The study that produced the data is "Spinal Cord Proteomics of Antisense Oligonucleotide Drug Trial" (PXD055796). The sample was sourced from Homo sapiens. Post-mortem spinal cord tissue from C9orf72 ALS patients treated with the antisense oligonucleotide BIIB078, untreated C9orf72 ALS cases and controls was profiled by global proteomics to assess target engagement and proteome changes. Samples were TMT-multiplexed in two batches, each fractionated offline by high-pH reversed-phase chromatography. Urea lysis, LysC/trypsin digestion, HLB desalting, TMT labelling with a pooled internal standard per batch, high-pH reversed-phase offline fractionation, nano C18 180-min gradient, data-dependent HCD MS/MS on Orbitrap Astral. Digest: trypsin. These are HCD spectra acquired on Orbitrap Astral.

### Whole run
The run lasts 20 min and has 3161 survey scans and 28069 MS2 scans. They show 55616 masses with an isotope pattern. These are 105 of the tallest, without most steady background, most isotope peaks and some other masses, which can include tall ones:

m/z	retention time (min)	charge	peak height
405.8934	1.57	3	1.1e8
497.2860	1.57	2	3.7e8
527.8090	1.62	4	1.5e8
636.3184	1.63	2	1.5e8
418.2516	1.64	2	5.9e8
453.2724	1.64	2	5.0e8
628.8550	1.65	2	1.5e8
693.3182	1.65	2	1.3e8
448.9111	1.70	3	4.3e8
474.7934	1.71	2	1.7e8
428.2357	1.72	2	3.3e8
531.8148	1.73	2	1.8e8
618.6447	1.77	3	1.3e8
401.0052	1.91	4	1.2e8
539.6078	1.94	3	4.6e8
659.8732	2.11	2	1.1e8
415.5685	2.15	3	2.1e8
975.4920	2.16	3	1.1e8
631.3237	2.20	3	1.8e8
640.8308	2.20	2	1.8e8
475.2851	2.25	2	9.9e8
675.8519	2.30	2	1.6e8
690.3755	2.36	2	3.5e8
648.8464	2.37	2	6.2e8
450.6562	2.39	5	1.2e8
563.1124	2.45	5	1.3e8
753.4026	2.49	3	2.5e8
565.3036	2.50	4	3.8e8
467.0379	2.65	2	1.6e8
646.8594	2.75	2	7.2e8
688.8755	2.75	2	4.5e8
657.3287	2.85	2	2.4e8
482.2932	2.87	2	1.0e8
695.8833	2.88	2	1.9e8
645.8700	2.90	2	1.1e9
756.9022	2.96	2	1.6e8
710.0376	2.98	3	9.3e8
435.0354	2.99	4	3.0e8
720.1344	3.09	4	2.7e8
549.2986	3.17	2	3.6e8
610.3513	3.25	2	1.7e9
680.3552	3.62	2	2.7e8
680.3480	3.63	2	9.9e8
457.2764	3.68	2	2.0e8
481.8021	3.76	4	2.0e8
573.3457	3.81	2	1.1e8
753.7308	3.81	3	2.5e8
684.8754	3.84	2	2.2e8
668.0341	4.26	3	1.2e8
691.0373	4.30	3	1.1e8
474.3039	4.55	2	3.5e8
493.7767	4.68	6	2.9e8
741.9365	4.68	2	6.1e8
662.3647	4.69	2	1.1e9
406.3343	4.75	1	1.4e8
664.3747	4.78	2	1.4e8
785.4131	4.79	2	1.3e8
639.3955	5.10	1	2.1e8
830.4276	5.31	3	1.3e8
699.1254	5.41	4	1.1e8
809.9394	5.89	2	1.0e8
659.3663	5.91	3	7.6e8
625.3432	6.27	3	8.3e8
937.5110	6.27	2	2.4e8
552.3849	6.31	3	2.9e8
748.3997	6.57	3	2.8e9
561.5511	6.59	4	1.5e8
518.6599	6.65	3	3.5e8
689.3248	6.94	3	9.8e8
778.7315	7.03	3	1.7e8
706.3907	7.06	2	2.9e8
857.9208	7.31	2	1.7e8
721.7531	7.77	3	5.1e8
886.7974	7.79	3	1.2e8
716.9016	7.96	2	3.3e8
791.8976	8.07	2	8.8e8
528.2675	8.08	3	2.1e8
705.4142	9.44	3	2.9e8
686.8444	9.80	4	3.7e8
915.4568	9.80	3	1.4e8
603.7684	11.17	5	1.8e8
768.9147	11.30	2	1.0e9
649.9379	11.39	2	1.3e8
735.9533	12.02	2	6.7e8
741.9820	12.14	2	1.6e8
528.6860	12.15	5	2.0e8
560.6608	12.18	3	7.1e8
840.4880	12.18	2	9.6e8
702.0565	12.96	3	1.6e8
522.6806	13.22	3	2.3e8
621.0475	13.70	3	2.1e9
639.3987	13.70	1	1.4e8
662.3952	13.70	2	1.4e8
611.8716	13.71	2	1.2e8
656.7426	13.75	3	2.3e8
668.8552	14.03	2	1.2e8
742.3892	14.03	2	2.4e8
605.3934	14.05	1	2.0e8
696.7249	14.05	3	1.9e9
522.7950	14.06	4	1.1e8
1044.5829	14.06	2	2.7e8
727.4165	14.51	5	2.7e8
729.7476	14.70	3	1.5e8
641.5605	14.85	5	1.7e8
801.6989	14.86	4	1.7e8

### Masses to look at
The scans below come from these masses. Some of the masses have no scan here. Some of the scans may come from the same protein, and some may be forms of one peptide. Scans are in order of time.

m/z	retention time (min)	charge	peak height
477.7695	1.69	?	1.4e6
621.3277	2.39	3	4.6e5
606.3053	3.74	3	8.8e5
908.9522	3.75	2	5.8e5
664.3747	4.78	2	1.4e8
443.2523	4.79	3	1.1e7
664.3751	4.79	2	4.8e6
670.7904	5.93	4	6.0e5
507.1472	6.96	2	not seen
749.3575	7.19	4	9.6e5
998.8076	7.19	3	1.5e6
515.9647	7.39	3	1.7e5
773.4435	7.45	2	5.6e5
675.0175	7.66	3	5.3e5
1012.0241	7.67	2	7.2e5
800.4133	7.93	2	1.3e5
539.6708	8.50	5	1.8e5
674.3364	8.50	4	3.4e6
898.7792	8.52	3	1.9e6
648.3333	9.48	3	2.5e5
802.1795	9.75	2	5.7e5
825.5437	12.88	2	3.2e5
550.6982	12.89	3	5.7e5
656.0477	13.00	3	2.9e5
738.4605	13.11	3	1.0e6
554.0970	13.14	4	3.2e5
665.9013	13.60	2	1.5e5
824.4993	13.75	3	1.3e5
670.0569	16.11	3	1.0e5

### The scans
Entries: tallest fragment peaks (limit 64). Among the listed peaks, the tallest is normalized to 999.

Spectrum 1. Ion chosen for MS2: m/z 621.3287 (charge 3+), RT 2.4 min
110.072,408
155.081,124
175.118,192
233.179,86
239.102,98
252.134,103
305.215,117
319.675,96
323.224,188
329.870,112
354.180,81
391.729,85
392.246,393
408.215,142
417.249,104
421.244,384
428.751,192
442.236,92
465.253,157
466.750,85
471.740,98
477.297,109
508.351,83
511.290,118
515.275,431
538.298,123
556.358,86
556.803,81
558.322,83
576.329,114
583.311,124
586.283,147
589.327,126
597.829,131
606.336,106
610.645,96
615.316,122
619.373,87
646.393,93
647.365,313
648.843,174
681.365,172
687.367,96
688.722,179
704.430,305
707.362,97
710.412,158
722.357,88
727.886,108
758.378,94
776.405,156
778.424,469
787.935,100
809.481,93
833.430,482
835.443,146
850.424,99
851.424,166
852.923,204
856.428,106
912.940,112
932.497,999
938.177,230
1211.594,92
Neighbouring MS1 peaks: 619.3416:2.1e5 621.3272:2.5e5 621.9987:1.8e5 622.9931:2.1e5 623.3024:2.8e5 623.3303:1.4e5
Suggested sequence: [+304.2071]-SPSAEGPPGPPSGPAPR (0.99)
Fragment annotation: 175.12: y1+; 681.37: y7+; 778.42: y8+; 835.44: y9+; 932.50: y10+; 466.75: y10++; 515.28: y11++; 392.25: b1+; 576.33: b3+; 647.37: b4+; 776.41: b5+; 833.43: b6+; 558.32: b3-H2O+; 619.37: a4+; 615.32: p-H2O+++; 252.13: GPP internal; 305.22: intact tag

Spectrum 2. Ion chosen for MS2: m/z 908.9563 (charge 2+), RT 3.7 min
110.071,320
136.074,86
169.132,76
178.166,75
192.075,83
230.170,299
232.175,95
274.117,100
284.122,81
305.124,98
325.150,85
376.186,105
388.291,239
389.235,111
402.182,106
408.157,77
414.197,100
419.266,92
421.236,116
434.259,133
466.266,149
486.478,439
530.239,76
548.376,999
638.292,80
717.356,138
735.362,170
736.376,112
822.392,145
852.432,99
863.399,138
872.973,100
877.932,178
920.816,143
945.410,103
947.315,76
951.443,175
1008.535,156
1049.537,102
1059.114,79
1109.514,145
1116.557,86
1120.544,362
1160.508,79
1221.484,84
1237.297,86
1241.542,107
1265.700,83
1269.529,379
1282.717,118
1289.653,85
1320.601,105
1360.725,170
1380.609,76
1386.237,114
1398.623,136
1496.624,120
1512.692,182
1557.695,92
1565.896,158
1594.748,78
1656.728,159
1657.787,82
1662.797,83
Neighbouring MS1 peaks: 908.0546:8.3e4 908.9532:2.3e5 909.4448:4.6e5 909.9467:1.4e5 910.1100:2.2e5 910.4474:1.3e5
Suggested sequence: [+304.2071]-EWDSEASC[+57.0215]PK[+304.2071] (0.99)
Fragment annotation: 548.38: y2+; 434.26: b1+; 735.36: b3+; 822.39: b4+; 951.44: b5+; 1109.51: b7+; 717.36: b3-H2O+

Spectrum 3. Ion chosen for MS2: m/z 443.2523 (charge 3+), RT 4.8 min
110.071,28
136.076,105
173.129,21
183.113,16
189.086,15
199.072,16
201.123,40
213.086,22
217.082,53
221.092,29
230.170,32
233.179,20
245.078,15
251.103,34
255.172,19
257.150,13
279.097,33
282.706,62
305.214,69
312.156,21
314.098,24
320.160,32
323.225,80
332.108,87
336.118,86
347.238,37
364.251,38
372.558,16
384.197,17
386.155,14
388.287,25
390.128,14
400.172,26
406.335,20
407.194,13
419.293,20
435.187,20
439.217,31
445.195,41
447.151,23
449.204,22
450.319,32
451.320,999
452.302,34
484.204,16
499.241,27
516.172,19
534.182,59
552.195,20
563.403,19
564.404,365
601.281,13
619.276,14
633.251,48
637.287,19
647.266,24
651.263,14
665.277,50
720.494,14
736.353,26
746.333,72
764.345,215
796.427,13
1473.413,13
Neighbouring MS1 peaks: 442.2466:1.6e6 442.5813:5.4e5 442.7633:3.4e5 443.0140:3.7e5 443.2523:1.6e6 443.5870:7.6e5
Suggested sequence: LSEDYGVLK[+304.2071] (0.99)
Fragment annotation: 451.32: y1+; 564.40: y2+; 282.71: y2++; 720.49: y4+; 201.12: b2+; 445.20: b4+; 665.28: b6+; 764.35: b7+; 183.11: b2-H2O+; 312.16: b3-H2O+; 647.27: b6-H2O+; 746.33: b7-H2O+; 173.13: a2+; 637.29: a6+; 736.35: a7+; 189.09: SE-CO internal; 199.07: SE-H2O internal; 217.08: SE internal; 221.09: YG internal; 245.08: ED internal; 251.10: DY-CO internal; 279.10: DY internal; 314.10: SED-H2O internal; 320.16: YGV internal; 332.11: SED internal; 336.12: DYG internal; 435.19: DYGV internal; 136.08: Imm-Y; 305.21: intact tag

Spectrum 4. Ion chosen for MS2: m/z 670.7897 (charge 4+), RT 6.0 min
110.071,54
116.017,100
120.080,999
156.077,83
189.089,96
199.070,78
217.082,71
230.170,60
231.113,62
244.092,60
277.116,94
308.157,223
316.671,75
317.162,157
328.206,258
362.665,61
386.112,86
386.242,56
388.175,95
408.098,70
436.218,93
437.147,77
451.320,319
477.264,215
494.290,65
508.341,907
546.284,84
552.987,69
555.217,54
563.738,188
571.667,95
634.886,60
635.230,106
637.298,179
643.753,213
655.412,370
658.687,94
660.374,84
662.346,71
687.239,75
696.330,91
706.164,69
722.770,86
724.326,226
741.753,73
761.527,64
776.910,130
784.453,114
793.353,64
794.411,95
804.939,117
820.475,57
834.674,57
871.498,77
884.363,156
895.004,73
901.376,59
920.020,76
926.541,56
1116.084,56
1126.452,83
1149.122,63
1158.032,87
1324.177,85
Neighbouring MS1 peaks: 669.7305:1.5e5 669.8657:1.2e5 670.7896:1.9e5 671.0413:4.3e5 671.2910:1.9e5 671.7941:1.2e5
Suggested sequence: [+304.2071]-GDC[+57.0215]SC[+57.0215]NQC[+57.0215]SC[+57.0215]FESEFGK[+304.2071] (0.99)
Fragment annotation: 451.32: y1+; 508.34: y2+; 655.41: y3+; 328.21: y3++; 784.45: y4+; 871.50: y5+; 477.26: b2+; 637.30: b3+; 724.33: b4+; 884.36: b5+; 1126.45: b7+; 696.33: a4+; 189.09: ES-CO internal; 199.07: ES-H2O internal; 217.08: ES internal; 277.12: FE internal; 408.10: C[+57.0215]SC[+57.0215] internal; 437.15: C[+57.0215]FE internal; 120.08: Imm-F

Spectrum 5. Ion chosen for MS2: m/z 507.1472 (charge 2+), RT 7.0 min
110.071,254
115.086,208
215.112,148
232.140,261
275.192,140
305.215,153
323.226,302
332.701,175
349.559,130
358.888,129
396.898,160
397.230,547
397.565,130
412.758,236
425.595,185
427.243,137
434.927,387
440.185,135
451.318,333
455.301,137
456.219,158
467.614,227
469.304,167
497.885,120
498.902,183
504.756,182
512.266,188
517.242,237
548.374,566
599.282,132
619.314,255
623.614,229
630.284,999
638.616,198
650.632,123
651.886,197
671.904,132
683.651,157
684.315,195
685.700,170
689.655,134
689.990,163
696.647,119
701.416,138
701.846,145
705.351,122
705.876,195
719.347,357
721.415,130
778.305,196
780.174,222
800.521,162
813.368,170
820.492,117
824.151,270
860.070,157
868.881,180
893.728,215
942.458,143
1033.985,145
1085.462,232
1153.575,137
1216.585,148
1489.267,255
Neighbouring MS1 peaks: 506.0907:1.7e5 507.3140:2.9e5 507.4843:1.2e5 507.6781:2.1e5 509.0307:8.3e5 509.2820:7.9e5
Suggested sequence: unidentified

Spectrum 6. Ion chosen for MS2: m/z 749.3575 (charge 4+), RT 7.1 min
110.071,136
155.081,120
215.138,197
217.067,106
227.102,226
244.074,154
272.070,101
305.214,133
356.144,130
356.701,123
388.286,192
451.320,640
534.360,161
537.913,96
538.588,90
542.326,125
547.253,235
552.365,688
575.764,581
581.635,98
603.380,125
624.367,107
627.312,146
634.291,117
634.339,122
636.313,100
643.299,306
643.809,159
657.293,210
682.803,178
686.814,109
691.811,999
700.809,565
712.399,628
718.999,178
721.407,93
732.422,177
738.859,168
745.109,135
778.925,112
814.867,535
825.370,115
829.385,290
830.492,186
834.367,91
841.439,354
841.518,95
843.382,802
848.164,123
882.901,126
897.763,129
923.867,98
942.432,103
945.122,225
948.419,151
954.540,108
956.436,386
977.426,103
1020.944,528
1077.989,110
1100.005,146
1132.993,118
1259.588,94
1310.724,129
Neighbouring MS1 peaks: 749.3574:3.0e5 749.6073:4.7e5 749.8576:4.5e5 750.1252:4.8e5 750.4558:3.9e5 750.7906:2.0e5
Suggested sequence: [+304.2071]-ATFGC[+57.0215]HDGYSLDGPEEIEC[+57.0215]TK[+304.2071] (0.99)
Fragment annotation: 451.32: y1+; 552.37: y2+; 712.40: y3+; 356.70: y3++; 841.44: y4+; 954.54: y5+; 624.37: b3+; 547.25: b7++; 575.76: b8++; 657.29: b9++; 700.81: b10++; 814.87: b12++; 843.38: b13++; 956.44: b15++; 1020.94: b16++; 534.36: y2-H2O+; 691.81: b10-H2O++; 834.37: b13-H2O++; 882.90: b14-H2O++; 1132.99: b18-H2O++; 745.11: p-NH3++++; 155.08: GP internal; 227.10: PE internal; 356.14: PEE internal; 110.07: Imm-H; 305.21: intact tag

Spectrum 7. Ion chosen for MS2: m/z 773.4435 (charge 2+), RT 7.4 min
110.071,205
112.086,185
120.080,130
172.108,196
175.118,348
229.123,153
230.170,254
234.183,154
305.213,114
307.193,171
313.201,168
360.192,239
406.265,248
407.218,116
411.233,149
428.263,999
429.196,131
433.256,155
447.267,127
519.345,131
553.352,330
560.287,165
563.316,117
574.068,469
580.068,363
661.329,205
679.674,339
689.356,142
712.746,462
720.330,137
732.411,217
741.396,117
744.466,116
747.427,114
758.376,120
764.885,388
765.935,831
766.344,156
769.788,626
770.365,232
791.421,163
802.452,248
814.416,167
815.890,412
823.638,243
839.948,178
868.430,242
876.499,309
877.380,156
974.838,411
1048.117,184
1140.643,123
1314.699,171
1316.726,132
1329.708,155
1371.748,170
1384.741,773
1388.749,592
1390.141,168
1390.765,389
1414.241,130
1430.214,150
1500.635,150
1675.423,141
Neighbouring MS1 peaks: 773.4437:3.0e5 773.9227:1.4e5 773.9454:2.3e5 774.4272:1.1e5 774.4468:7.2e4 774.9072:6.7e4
Suggested sequence: [+304.2071]-TLEVEIEPGVR (0.98)
Fragment annotation: 175.12: y1+; 428.26: y4+; 1140.64: y10+; 406.27: b1+; 519.35: b2+; 876.50: b5+; 1371.75: b10+; 313.20: y3-H2O+; 411.23: y4-NH3+; 112.09: Imm-R-NH3; 305.21: intact tag

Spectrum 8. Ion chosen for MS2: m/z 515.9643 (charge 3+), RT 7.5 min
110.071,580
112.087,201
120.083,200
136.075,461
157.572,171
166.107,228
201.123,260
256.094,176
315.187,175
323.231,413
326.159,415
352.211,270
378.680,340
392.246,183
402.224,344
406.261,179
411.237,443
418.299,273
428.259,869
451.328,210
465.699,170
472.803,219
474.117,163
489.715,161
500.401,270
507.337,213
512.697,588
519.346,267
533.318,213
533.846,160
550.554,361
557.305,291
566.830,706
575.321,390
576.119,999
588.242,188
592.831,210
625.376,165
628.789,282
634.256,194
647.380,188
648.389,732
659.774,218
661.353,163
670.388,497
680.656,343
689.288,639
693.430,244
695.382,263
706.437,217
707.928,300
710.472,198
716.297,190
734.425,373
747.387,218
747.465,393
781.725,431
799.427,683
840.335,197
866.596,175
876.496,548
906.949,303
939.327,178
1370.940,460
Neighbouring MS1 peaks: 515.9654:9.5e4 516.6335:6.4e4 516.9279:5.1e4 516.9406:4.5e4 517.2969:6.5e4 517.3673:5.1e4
Same neutral mass as scan 7, in a different charge state and at about the same time. Recurring here: that scan's b1+, b2+, b5+ and y4+.
Suggested sequence: [+304.2071]-TLEVEIEPGVR (0.99)
Fragment annotation: 166.11: y3++; 428.26: y4+; 557.31: y5+; 670.39: y6+; 799.43: y7+; 406.26: b1+; 519.35: b2+; 648.39: b3+; 747.47: b4+; 876.50: b5+; 411.24: y4-NH3+; 112.09: Imm-R-NH3

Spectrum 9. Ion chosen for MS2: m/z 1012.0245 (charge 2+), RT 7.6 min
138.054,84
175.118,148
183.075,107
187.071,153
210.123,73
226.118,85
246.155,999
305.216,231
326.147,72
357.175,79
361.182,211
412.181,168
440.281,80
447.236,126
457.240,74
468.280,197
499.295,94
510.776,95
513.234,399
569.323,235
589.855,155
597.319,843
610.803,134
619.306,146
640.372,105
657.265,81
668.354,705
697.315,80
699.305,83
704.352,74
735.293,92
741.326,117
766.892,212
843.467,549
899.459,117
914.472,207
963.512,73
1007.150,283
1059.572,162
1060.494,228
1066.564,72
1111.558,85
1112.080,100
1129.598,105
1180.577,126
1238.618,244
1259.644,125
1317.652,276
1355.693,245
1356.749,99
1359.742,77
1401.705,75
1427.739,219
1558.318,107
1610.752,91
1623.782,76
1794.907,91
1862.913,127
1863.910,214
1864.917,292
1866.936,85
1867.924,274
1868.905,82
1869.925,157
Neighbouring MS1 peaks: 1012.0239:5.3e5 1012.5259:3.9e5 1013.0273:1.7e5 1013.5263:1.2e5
Suggested sequence: [+304.2071]-YEAPQATDGLAGALDAR (0.90)
Fragment annotation: 175.12: y1+; 246.16: y2+; 361.18: y3+; 843.47: y9+; 1355.69: y14+; 468.28: b1+; 597.32: b2+; 668.35: b3+; 1180.58: b8+; 457.24: y4-NH3+; 440.28: a1+; 569.32: a2+; 357.18: DGLA internal; 305.22: intact tag

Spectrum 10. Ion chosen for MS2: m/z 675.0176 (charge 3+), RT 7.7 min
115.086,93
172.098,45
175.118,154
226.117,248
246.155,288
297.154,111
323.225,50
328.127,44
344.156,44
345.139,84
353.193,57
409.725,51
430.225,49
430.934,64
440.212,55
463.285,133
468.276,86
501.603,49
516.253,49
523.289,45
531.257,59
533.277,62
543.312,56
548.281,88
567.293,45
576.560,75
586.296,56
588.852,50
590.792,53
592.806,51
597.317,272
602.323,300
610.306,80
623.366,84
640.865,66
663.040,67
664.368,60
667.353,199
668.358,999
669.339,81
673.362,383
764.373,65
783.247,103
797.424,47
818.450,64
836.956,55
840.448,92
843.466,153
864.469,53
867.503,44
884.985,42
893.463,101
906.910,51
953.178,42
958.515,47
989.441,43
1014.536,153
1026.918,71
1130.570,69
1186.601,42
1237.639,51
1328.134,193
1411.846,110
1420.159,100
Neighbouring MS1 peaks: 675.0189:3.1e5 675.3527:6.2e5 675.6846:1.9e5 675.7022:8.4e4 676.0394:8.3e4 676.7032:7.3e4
Same neutral mass as scan 9, in a different charge state and at about the same time. The peaks in common include that scan's b1+, b2+, b3+, y1+, y2+ and y9+.
Suggested sequence: [+304.2071]-YEAPQATDGLAGALDAR (0.99)
Fragment annotation: 175.12: y1+; 246.16: y2+; 602.32: y6+; 673.36: y7+; 843.47: y9+; 1130.57: y12+; 468.28: b1+; 597.32: b2+; 668.36: b3+; 893.46: b5+; 344.16: y3-NH3+; 669.34: p-NH3+++; 226.12: PQ internal; 297.15: APQ internal; 345.14: ATDG internal

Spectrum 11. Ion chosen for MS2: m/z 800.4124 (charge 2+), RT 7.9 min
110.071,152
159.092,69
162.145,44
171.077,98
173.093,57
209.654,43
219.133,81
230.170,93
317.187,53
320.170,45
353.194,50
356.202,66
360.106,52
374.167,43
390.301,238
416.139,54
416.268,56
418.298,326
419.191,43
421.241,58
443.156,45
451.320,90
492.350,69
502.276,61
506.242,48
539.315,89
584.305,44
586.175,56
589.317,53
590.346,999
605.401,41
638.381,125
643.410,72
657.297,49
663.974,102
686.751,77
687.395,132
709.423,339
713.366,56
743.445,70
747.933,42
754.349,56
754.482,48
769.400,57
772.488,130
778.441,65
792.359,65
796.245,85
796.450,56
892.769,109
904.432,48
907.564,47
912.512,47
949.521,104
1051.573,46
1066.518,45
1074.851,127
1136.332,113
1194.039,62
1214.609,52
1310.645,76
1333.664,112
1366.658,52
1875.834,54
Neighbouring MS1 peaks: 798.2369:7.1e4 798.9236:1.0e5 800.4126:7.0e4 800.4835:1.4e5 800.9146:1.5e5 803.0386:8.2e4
Suggested sequence: [+304.2071]-SFVASNDEGVATV (0.85)
Fragment annotation: 219.13: y2+; 539.32: b2+; 638.38: b3+; 709.42: b4+; 796.45: b5+; 1310.65: b10+; 778.44: b5-H2O+

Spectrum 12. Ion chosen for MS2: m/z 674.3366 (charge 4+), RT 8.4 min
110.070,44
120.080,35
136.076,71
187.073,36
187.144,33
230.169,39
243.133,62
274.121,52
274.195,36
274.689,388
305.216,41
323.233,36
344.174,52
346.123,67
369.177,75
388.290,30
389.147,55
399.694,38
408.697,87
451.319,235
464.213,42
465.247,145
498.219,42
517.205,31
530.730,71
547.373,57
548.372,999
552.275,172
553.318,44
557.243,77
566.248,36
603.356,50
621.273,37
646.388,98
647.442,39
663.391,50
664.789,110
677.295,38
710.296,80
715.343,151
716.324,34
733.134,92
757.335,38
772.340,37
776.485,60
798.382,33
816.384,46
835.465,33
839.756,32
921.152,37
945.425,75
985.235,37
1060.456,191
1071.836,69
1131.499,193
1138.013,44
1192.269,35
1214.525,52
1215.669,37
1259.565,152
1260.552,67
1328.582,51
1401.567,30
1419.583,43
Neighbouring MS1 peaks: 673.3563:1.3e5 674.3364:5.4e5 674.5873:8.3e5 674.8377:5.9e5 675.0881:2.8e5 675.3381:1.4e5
Suggested sequence: [+304.2071]-C[+57.0215]SYTEDAQC[+57.0215]IDGTIEVPK[+304.2071] (0.99)
Fragment annotation: 451.32: y1+; 548.37: y2+; 274.69: y2++; 647.44: y3+; 776.49: y4+; 465.25: b1+; 552.28: b2+; 715.34: b3+; 816.38: b4+; 945.43: b5+; 1060.46: b6+; 1131.50: b7+; 1259.57: b8+; 1419.58: b9+; 798.38: b4-H2O+; 1401.57: b9-H2O+; 187.07: DA internal; 243.13: IE internal; 274.12: C[+57.0215]I internal; 346.12: TED internal; 389.15: C[+57.0215]ID internal; 517.21: QC[+57.0215]ID internal; 136.08: Imm-Y; 305.22: intact tag

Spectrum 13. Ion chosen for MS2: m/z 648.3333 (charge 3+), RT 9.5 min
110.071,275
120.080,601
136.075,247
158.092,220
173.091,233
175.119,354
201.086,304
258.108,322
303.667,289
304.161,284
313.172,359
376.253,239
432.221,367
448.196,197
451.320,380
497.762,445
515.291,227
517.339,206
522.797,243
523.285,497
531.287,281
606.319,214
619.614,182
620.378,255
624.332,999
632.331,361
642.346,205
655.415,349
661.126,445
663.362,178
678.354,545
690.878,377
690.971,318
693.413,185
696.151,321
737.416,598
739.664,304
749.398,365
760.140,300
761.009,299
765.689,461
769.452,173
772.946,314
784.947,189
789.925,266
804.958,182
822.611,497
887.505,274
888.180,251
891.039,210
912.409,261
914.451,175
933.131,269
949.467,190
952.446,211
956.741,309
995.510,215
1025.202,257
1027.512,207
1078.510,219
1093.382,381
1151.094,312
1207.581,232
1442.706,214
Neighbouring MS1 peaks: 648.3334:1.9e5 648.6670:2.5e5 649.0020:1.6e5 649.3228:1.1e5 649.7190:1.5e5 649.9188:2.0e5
Suggested sequence: [+304.2071]-AM[+15.9949]TLQEAEAFVGAER (0.99)
Fragment annotation: 175.12: y1+; 304.16: y2+; 432.22: y4+; 531.29: y5+; 678.35: y6+; 749.40: y7+; 949.47: y9+; 1078.51: y10+; 376.25: b1+; 523.29: b2+; 624.33: b3+; 737.42: b4+; 158.09: y1-NH3+; 606.32: b3-H2O+; 258.11: GAE internal; 120.08: Imm-F

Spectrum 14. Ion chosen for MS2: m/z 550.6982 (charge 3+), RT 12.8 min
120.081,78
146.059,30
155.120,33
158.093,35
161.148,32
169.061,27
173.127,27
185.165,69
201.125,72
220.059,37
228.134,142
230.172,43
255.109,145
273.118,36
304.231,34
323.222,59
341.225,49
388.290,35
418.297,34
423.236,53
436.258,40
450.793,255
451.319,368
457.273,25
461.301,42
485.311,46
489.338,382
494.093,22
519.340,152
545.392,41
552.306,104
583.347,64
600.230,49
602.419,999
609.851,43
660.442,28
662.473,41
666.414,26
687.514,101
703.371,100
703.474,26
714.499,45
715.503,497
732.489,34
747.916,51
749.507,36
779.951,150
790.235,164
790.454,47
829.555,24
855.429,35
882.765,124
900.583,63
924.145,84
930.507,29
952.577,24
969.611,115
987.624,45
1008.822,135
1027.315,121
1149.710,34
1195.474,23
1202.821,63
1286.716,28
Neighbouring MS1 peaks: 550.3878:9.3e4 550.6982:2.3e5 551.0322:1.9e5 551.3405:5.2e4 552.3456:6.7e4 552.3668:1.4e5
Suggested sequence: [+304.2071]-LALLNASLVK[+304.2071] (0.99)
Fragment annotation: 451.32: y1+; 418.30: b1+; 489.34: b2+; 602.42: b3+; 715.50: b4+; 900.58: b6+; 987.62: b7+; 732.49: y4-H2O+; 969.61: b7-H2O+; 173.13: SL-CO internal; 201.13: SL internal; 228.13: LN internal; 255.11: NAS-H2O internal; 273.12: NAS internal

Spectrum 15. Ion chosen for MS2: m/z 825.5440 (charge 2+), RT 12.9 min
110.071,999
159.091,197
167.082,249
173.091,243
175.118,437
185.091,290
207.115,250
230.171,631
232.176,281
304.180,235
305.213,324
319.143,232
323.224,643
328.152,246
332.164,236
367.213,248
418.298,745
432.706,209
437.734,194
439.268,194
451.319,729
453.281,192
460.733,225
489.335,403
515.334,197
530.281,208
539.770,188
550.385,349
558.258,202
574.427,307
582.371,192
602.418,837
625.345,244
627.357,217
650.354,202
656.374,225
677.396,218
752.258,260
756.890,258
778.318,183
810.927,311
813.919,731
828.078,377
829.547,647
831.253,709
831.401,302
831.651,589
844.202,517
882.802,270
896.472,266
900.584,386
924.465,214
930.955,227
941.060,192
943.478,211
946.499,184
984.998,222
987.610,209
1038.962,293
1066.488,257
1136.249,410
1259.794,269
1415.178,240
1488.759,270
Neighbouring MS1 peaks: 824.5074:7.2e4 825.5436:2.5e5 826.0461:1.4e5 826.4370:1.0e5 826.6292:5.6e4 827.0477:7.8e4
The same neutral mass as scan 14, at another charge and at about the same time. Recurring here: scan 14's b1+, b2+, b3+, b6+, b7+ and y1+.
Suggested sequence: [+304.2071]-LALLNASLVK[+304.2071] (0.99)
Fragment annotation: 451.32: y1+; 550.39: y2+; 418.30: b1+; 489.34: b2+; 602.42: b3+; 829.55: b5+; 900.58: b6+; 987.61: b7+; 574.43: a3+; 305.21: intact tag

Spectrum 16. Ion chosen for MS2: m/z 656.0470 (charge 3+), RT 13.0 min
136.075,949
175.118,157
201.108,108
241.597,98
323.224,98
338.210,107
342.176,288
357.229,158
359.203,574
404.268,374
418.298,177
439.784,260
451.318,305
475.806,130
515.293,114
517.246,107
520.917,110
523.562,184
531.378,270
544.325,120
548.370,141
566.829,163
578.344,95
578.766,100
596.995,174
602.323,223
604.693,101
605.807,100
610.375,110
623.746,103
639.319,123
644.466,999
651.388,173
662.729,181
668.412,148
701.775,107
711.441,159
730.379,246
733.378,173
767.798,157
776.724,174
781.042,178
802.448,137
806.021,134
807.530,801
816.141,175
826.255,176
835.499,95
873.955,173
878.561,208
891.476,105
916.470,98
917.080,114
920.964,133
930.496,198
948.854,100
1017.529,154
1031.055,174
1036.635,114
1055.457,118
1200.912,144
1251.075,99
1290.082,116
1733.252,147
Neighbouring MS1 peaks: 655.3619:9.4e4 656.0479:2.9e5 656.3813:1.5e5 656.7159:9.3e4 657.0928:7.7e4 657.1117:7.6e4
Suggested sequence: [+304.2071]-LLIYAASSLQSGVPSR (0.99)
Fragment annotation: 175.12: y1+; 359.20: y3+; 515.29: y5+; 602.32: y6+; 730.38: y7+; 930.50: y9+; 1017.53: y10+; 418.30: b1+; 531.38: b2+; 644.47: b3+; 807.53: b4+; 878.56: b5+; 1036.64: b7+; 342.18: y3-NH3+; 136.08: Imm-Y

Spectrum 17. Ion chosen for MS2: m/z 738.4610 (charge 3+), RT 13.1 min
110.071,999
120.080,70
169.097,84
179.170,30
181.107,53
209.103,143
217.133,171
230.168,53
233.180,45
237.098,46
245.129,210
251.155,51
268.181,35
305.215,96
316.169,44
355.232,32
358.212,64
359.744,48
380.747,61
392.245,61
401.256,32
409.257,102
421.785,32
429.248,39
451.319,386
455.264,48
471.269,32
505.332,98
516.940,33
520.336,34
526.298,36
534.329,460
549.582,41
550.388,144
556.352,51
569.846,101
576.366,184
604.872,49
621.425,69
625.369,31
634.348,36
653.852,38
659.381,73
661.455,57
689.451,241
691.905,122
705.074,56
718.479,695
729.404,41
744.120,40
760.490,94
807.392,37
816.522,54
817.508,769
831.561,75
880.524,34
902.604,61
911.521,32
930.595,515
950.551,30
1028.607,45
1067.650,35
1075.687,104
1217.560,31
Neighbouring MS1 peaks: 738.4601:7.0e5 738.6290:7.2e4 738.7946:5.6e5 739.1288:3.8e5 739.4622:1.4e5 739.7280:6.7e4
Suggested sequence: [+304.2071]-SLALAGIHAPFLPAVK[+304.2071] (0.99)
Fragment annotation: 451.32: y1+; 550.39: y2+; 621.43: y3+; 718.48: y4+; 359.74: y4++; 831.56: y5+; 1075.69: y7+; 392.25: b1+; 505.33: b2+; 576.37: b3+; 689.45: b4+; 760.49: b5+; 817.51: b6+; 930.60: b7+; 1067.65: b8+; 534.33: b8++; 569.85: b9++; 691.91: b11++; 661.46: a4+; 902.60: a7+; 169.10: AP internal; 181.11: HA-CO internal; 209.10: HA internal; 217.13: PF-CO internal; 245.13: PF internal; 355.23: LAGI internal; 358.21: PFL internal; 429.25: APFL internal; 455.26: PFLP internal; 625.37: PFLPAV internal; 110.07: Imm-H; 120.08: Imm-F; 305.22: intact tag

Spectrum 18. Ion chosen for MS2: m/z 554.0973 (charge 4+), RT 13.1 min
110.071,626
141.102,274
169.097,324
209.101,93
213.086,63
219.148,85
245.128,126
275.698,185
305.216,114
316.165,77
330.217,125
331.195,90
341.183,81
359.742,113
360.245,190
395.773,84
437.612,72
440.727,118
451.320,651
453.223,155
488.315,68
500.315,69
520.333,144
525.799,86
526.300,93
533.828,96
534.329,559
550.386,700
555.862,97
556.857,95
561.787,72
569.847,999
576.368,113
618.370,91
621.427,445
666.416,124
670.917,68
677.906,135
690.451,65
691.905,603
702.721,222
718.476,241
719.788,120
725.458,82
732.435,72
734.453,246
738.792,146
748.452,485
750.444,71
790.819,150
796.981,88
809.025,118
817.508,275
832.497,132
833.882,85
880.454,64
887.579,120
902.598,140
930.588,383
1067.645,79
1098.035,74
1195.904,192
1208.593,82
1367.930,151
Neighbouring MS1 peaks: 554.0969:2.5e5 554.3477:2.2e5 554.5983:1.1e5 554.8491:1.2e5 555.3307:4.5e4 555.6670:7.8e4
Same neutral mass as scan 17, in a different charge state and at about the same time. Recurring here: scan 17's b8++, b9++, b11++, y1+, y2+, y3+, y4+ and y4++.
Suggested sequence: [+304.2071]-SLALAGIHAPFLPAVK[+304.2071] (0.99)
Fragment annotation: 451.32: y1+; 550.39: y2+; 275.70: y2++; 621.43: y3+; 718.48: y4+; 359.74: y4++; 576.37: b3+; 817.51: b6+; 930.59: b7+; 1067.65: b8+; 534.33: b8++; 569.85: b9++; 618.37: b10++; 691.91: b11++; 748.45: b12++; 796.98: b13++; 832.50: b14++; 902.60: a7+; 141.10: AP-CO internal; 169.10: AP internal; 209.10: HA internal; 245.13: PF internal; 316.17: APF internal; 453.22: HAPF internal; 526.30: PFLPA internal; 110.07: Imm-H; 305.22: intact tag

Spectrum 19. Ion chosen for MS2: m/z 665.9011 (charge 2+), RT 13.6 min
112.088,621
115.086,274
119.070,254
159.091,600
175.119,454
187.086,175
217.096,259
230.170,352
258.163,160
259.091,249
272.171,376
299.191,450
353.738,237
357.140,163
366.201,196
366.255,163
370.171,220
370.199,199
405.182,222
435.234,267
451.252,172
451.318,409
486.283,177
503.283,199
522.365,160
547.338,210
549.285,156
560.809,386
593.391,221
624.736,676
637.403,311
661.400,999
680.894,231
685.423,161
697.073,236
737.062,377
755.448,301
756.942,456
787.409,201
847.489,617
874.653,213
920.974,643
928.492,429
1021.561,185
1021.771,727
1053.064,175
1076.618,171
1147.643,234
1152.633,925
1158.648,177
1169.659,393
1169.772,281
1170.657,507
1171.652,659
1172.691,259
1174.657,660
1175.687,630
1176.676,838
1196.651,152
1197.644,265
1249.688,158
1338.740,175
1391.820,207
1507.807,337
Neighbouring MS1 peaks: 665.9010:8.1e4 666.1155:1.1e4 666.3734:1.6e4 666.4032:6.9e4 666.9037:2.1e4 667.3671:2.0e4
Suggested sequence: [+304.2071]-GLWWLVPR (0.90)
Fragment annotation: 175.12: y1+; 272.17: y2+; 661.40: b3+; 847.49: b4+; 112.09: Imm-R-NH3; 159.09: Imm-W

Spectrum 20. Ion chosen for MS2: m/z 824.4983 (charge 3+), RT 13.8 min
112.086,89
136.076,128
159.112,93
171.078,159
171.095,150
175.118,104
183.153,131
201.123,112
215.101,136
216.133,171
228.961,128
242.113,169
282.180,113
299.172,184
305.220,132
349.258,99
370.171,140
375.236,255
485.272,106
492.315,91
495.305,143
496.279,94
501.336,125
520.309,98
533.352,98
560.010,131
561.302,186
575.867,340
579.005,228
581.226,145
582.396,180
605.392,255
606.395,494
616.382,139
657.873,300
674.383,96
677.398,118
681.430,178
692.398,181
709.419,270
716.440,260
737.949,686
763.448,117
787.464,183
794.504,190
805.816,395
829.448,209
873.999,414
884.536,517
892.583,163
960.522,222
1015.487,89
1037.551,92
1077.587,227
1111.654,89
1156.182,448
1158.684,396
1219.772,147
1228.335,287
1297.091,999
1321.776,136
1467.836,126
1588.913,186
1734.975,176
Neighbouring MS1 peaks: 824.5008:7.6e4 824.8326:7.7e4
Suggested sequence: [+304.2071]-K[+304.2071]EGGLGPLNIPLLADVTR (0.99)
Fragment annotation: 175.12: y1+; 375.24: y3+; 561.30: y5+; 674.38: y6+; 787.46: y7+; 884.54: y8+; 1111.65: y10+; 1321.78: y12+; 1734.98: y17+; 575.87: b6++; 737.95: b9++; 794.50: b10++; 1588.91: y16-NH3+; 112.09: Imm-R-NH3

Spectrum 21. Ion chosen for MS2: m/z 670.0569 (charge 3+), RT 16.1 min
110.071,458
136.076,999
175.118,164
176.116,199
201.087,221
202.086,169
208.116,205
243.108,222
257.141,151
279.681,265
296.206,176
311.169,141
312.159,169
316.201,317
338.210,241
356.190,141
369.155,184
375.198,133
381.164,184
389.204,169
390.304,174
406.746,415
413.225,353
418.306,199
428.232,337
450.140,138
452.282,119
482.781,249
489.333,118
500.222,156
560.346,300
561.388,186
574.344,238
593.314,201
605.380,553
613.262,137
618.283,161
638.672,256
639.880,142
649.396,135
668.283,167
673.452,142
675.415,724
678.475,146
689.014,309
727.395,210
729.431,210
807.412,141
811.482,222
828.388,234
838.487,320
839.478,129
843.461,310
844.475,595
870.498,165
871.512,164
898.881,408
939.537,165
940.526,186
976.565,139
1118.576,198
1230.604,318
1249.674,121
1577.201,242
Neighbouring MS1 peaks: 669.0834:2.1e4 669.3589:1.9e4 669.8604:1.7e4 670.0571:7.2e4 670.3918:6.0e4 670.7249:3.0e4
Suggested sequence: [+304.2071]-LWAYLTINQLLAER (0.98)
Fragment annotation: 175.12: y1+; 375.20: y3+; 729.43: y6+; 843.46: y7+; 418.31: b1+; 675.42: b3+; 838.49: b4+; 413.23: y7-H2O++; 939.54: y8-NH3+; 390.30: a1+; 136.08: Imm-Y

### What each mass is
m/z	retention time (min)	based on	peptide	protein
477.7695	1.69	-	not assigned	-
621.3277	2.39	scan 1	[+304.2071]-SPSAEGPPGPPSGPAPR	TOM1
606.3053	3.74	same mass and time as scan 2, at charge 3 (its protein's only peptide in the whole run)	[+304.2071]-EWDSEASC[+57.0215]PK[+304.2071]	AVEN (rests on one peptide)
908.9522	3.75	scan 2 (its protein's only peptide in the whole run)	[+304.2071]-EWDSEASC[+57.0215]PK[+304.2071]	AVEN (rests on one peptide)
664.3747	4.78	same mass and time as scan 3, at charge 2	LSEDYGVLK[+304.2071]	PRDX2
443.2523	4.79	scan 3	LSEDYGVLK[+304.2071]	PRDX2
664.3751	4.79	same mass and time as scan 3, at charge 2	LSEDYGVLK[+304.2071]	PRDX2
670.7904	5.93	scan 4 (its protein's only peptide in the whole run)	[+304.2071]-GDC[+57.0215]SC[+57.0215]NQC[+57.0215]SC[+57.0215]FESEFGK[+304.2071]	ITGB5 (rests on one peptide)
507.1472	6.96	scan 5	not assigned	-
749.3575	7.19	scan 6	[+304.2071]-ATFGC[+57.0215]HDGYSLDGPEEIEC[+57.0215]TK[+304.2071]	APOH
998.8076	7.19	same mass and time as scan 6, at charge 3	[+304.2071]-ATFGC[+57.0215]HDGYSLDGPEEIEC[+57.0215]TK[+304.2071]	APOH
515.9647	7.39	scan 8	[+304.2071]-TLEVEIEPGVR	DNAJB11
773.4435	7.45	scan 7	[+304.2071]-TLEVEIEPGVR	DNAJB11
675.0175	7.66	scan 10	[+304.2071]-YEAPQATDGLAGALDAR	TOM1
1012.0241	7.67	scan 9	[+304.2071]-YEAPQATDGLAGALDAR	TOM1
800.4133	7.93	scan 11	[+304.2071]-SFVASNDEGVATV	PLXNB2
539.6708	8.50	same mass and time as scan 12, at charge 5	[+304.2071]-C[+57.0215]SYTEDAQC[+57.0215]IDGTIEVPK[+304.2071]	APOH
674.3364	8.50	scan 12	[+304.2071]-C[+57.0215]SYTEDAQC[+57.0215]IDGTIEVPK[+304.2071]	APOH
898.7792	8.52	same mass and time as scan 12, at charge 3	[+304.2071]-C[+57.0215]SYTEDAQC[+57.0215]IDGTIEVPK[+304.2071]	APOH
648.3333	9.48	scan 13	[+304.2071]-AM[+15.9949]TLQEAEAFVGAER	PLXNB2
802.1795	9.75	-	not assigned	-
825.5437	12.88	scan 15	[+304.2071]-LALLNASLVK[+304.2071]	BAIAP3
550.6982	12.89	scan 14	[+304.2071]-LALLNASLVK[+304.2071]	BAIAP3
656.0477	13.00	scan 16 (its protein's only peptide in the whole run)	[+304.2071]-LLIYAASSLQSGVPSR	IGKV1D-12 (or a close relative) (rests on one peptide)
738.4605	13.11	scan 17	[+304.2071]-SLALAGIHAPFLPAVK[+304.2071]	BAIAP3
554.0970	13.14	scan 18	[+304.2071]-SLALAGIHAPFLPAVK[+304.2071]	BAIAP3
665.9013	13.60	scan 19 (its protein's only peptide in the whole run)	[+304.2071]-GLWWLVPR	OPALIN (rests on one peptide)
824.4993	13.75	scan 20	[+304.2071]-K[+304.2071]EGGLGPLNIPLLADVTR	PRDX2
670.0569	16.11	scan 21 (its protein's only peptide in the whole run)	[+304.2071]-LWAYLTINQLLAER	ITIH2 (rests on one peptide)

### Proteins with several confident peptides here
- Scans 1, 9 and 10: 2 peptides of Target of Myb1 membrane trafficking protein (TOM1, O60784). These scans cover residues 386-402 and 462-478 of its 492 residues.
- Scans 3 and 20: 2 peptides of Peroxiredoxin-2 (PRDX2, P32119). These scans cover residues 92-109 and 111-119 of its 198 residues.
- Scans 6 and 12: 2 peptides of Beta-2-glycoprotein 1 (APOH, P02749). These scans cover residues 230-250 and 307-324 of its 345 residues.
- Scans 11 and 13: 2 peptides of Plexin-B2 (PLXNB2, O15031). These scans cover residues 142-154 and 1122-1136 of its 1838 residues.
- Scans 14, 15, 17 and 18: 2 peptides of BAI1-associated protein 3 (BAIAP3, O94812). These scans cover residues 686-701 and 902-911 of its 1187 residues.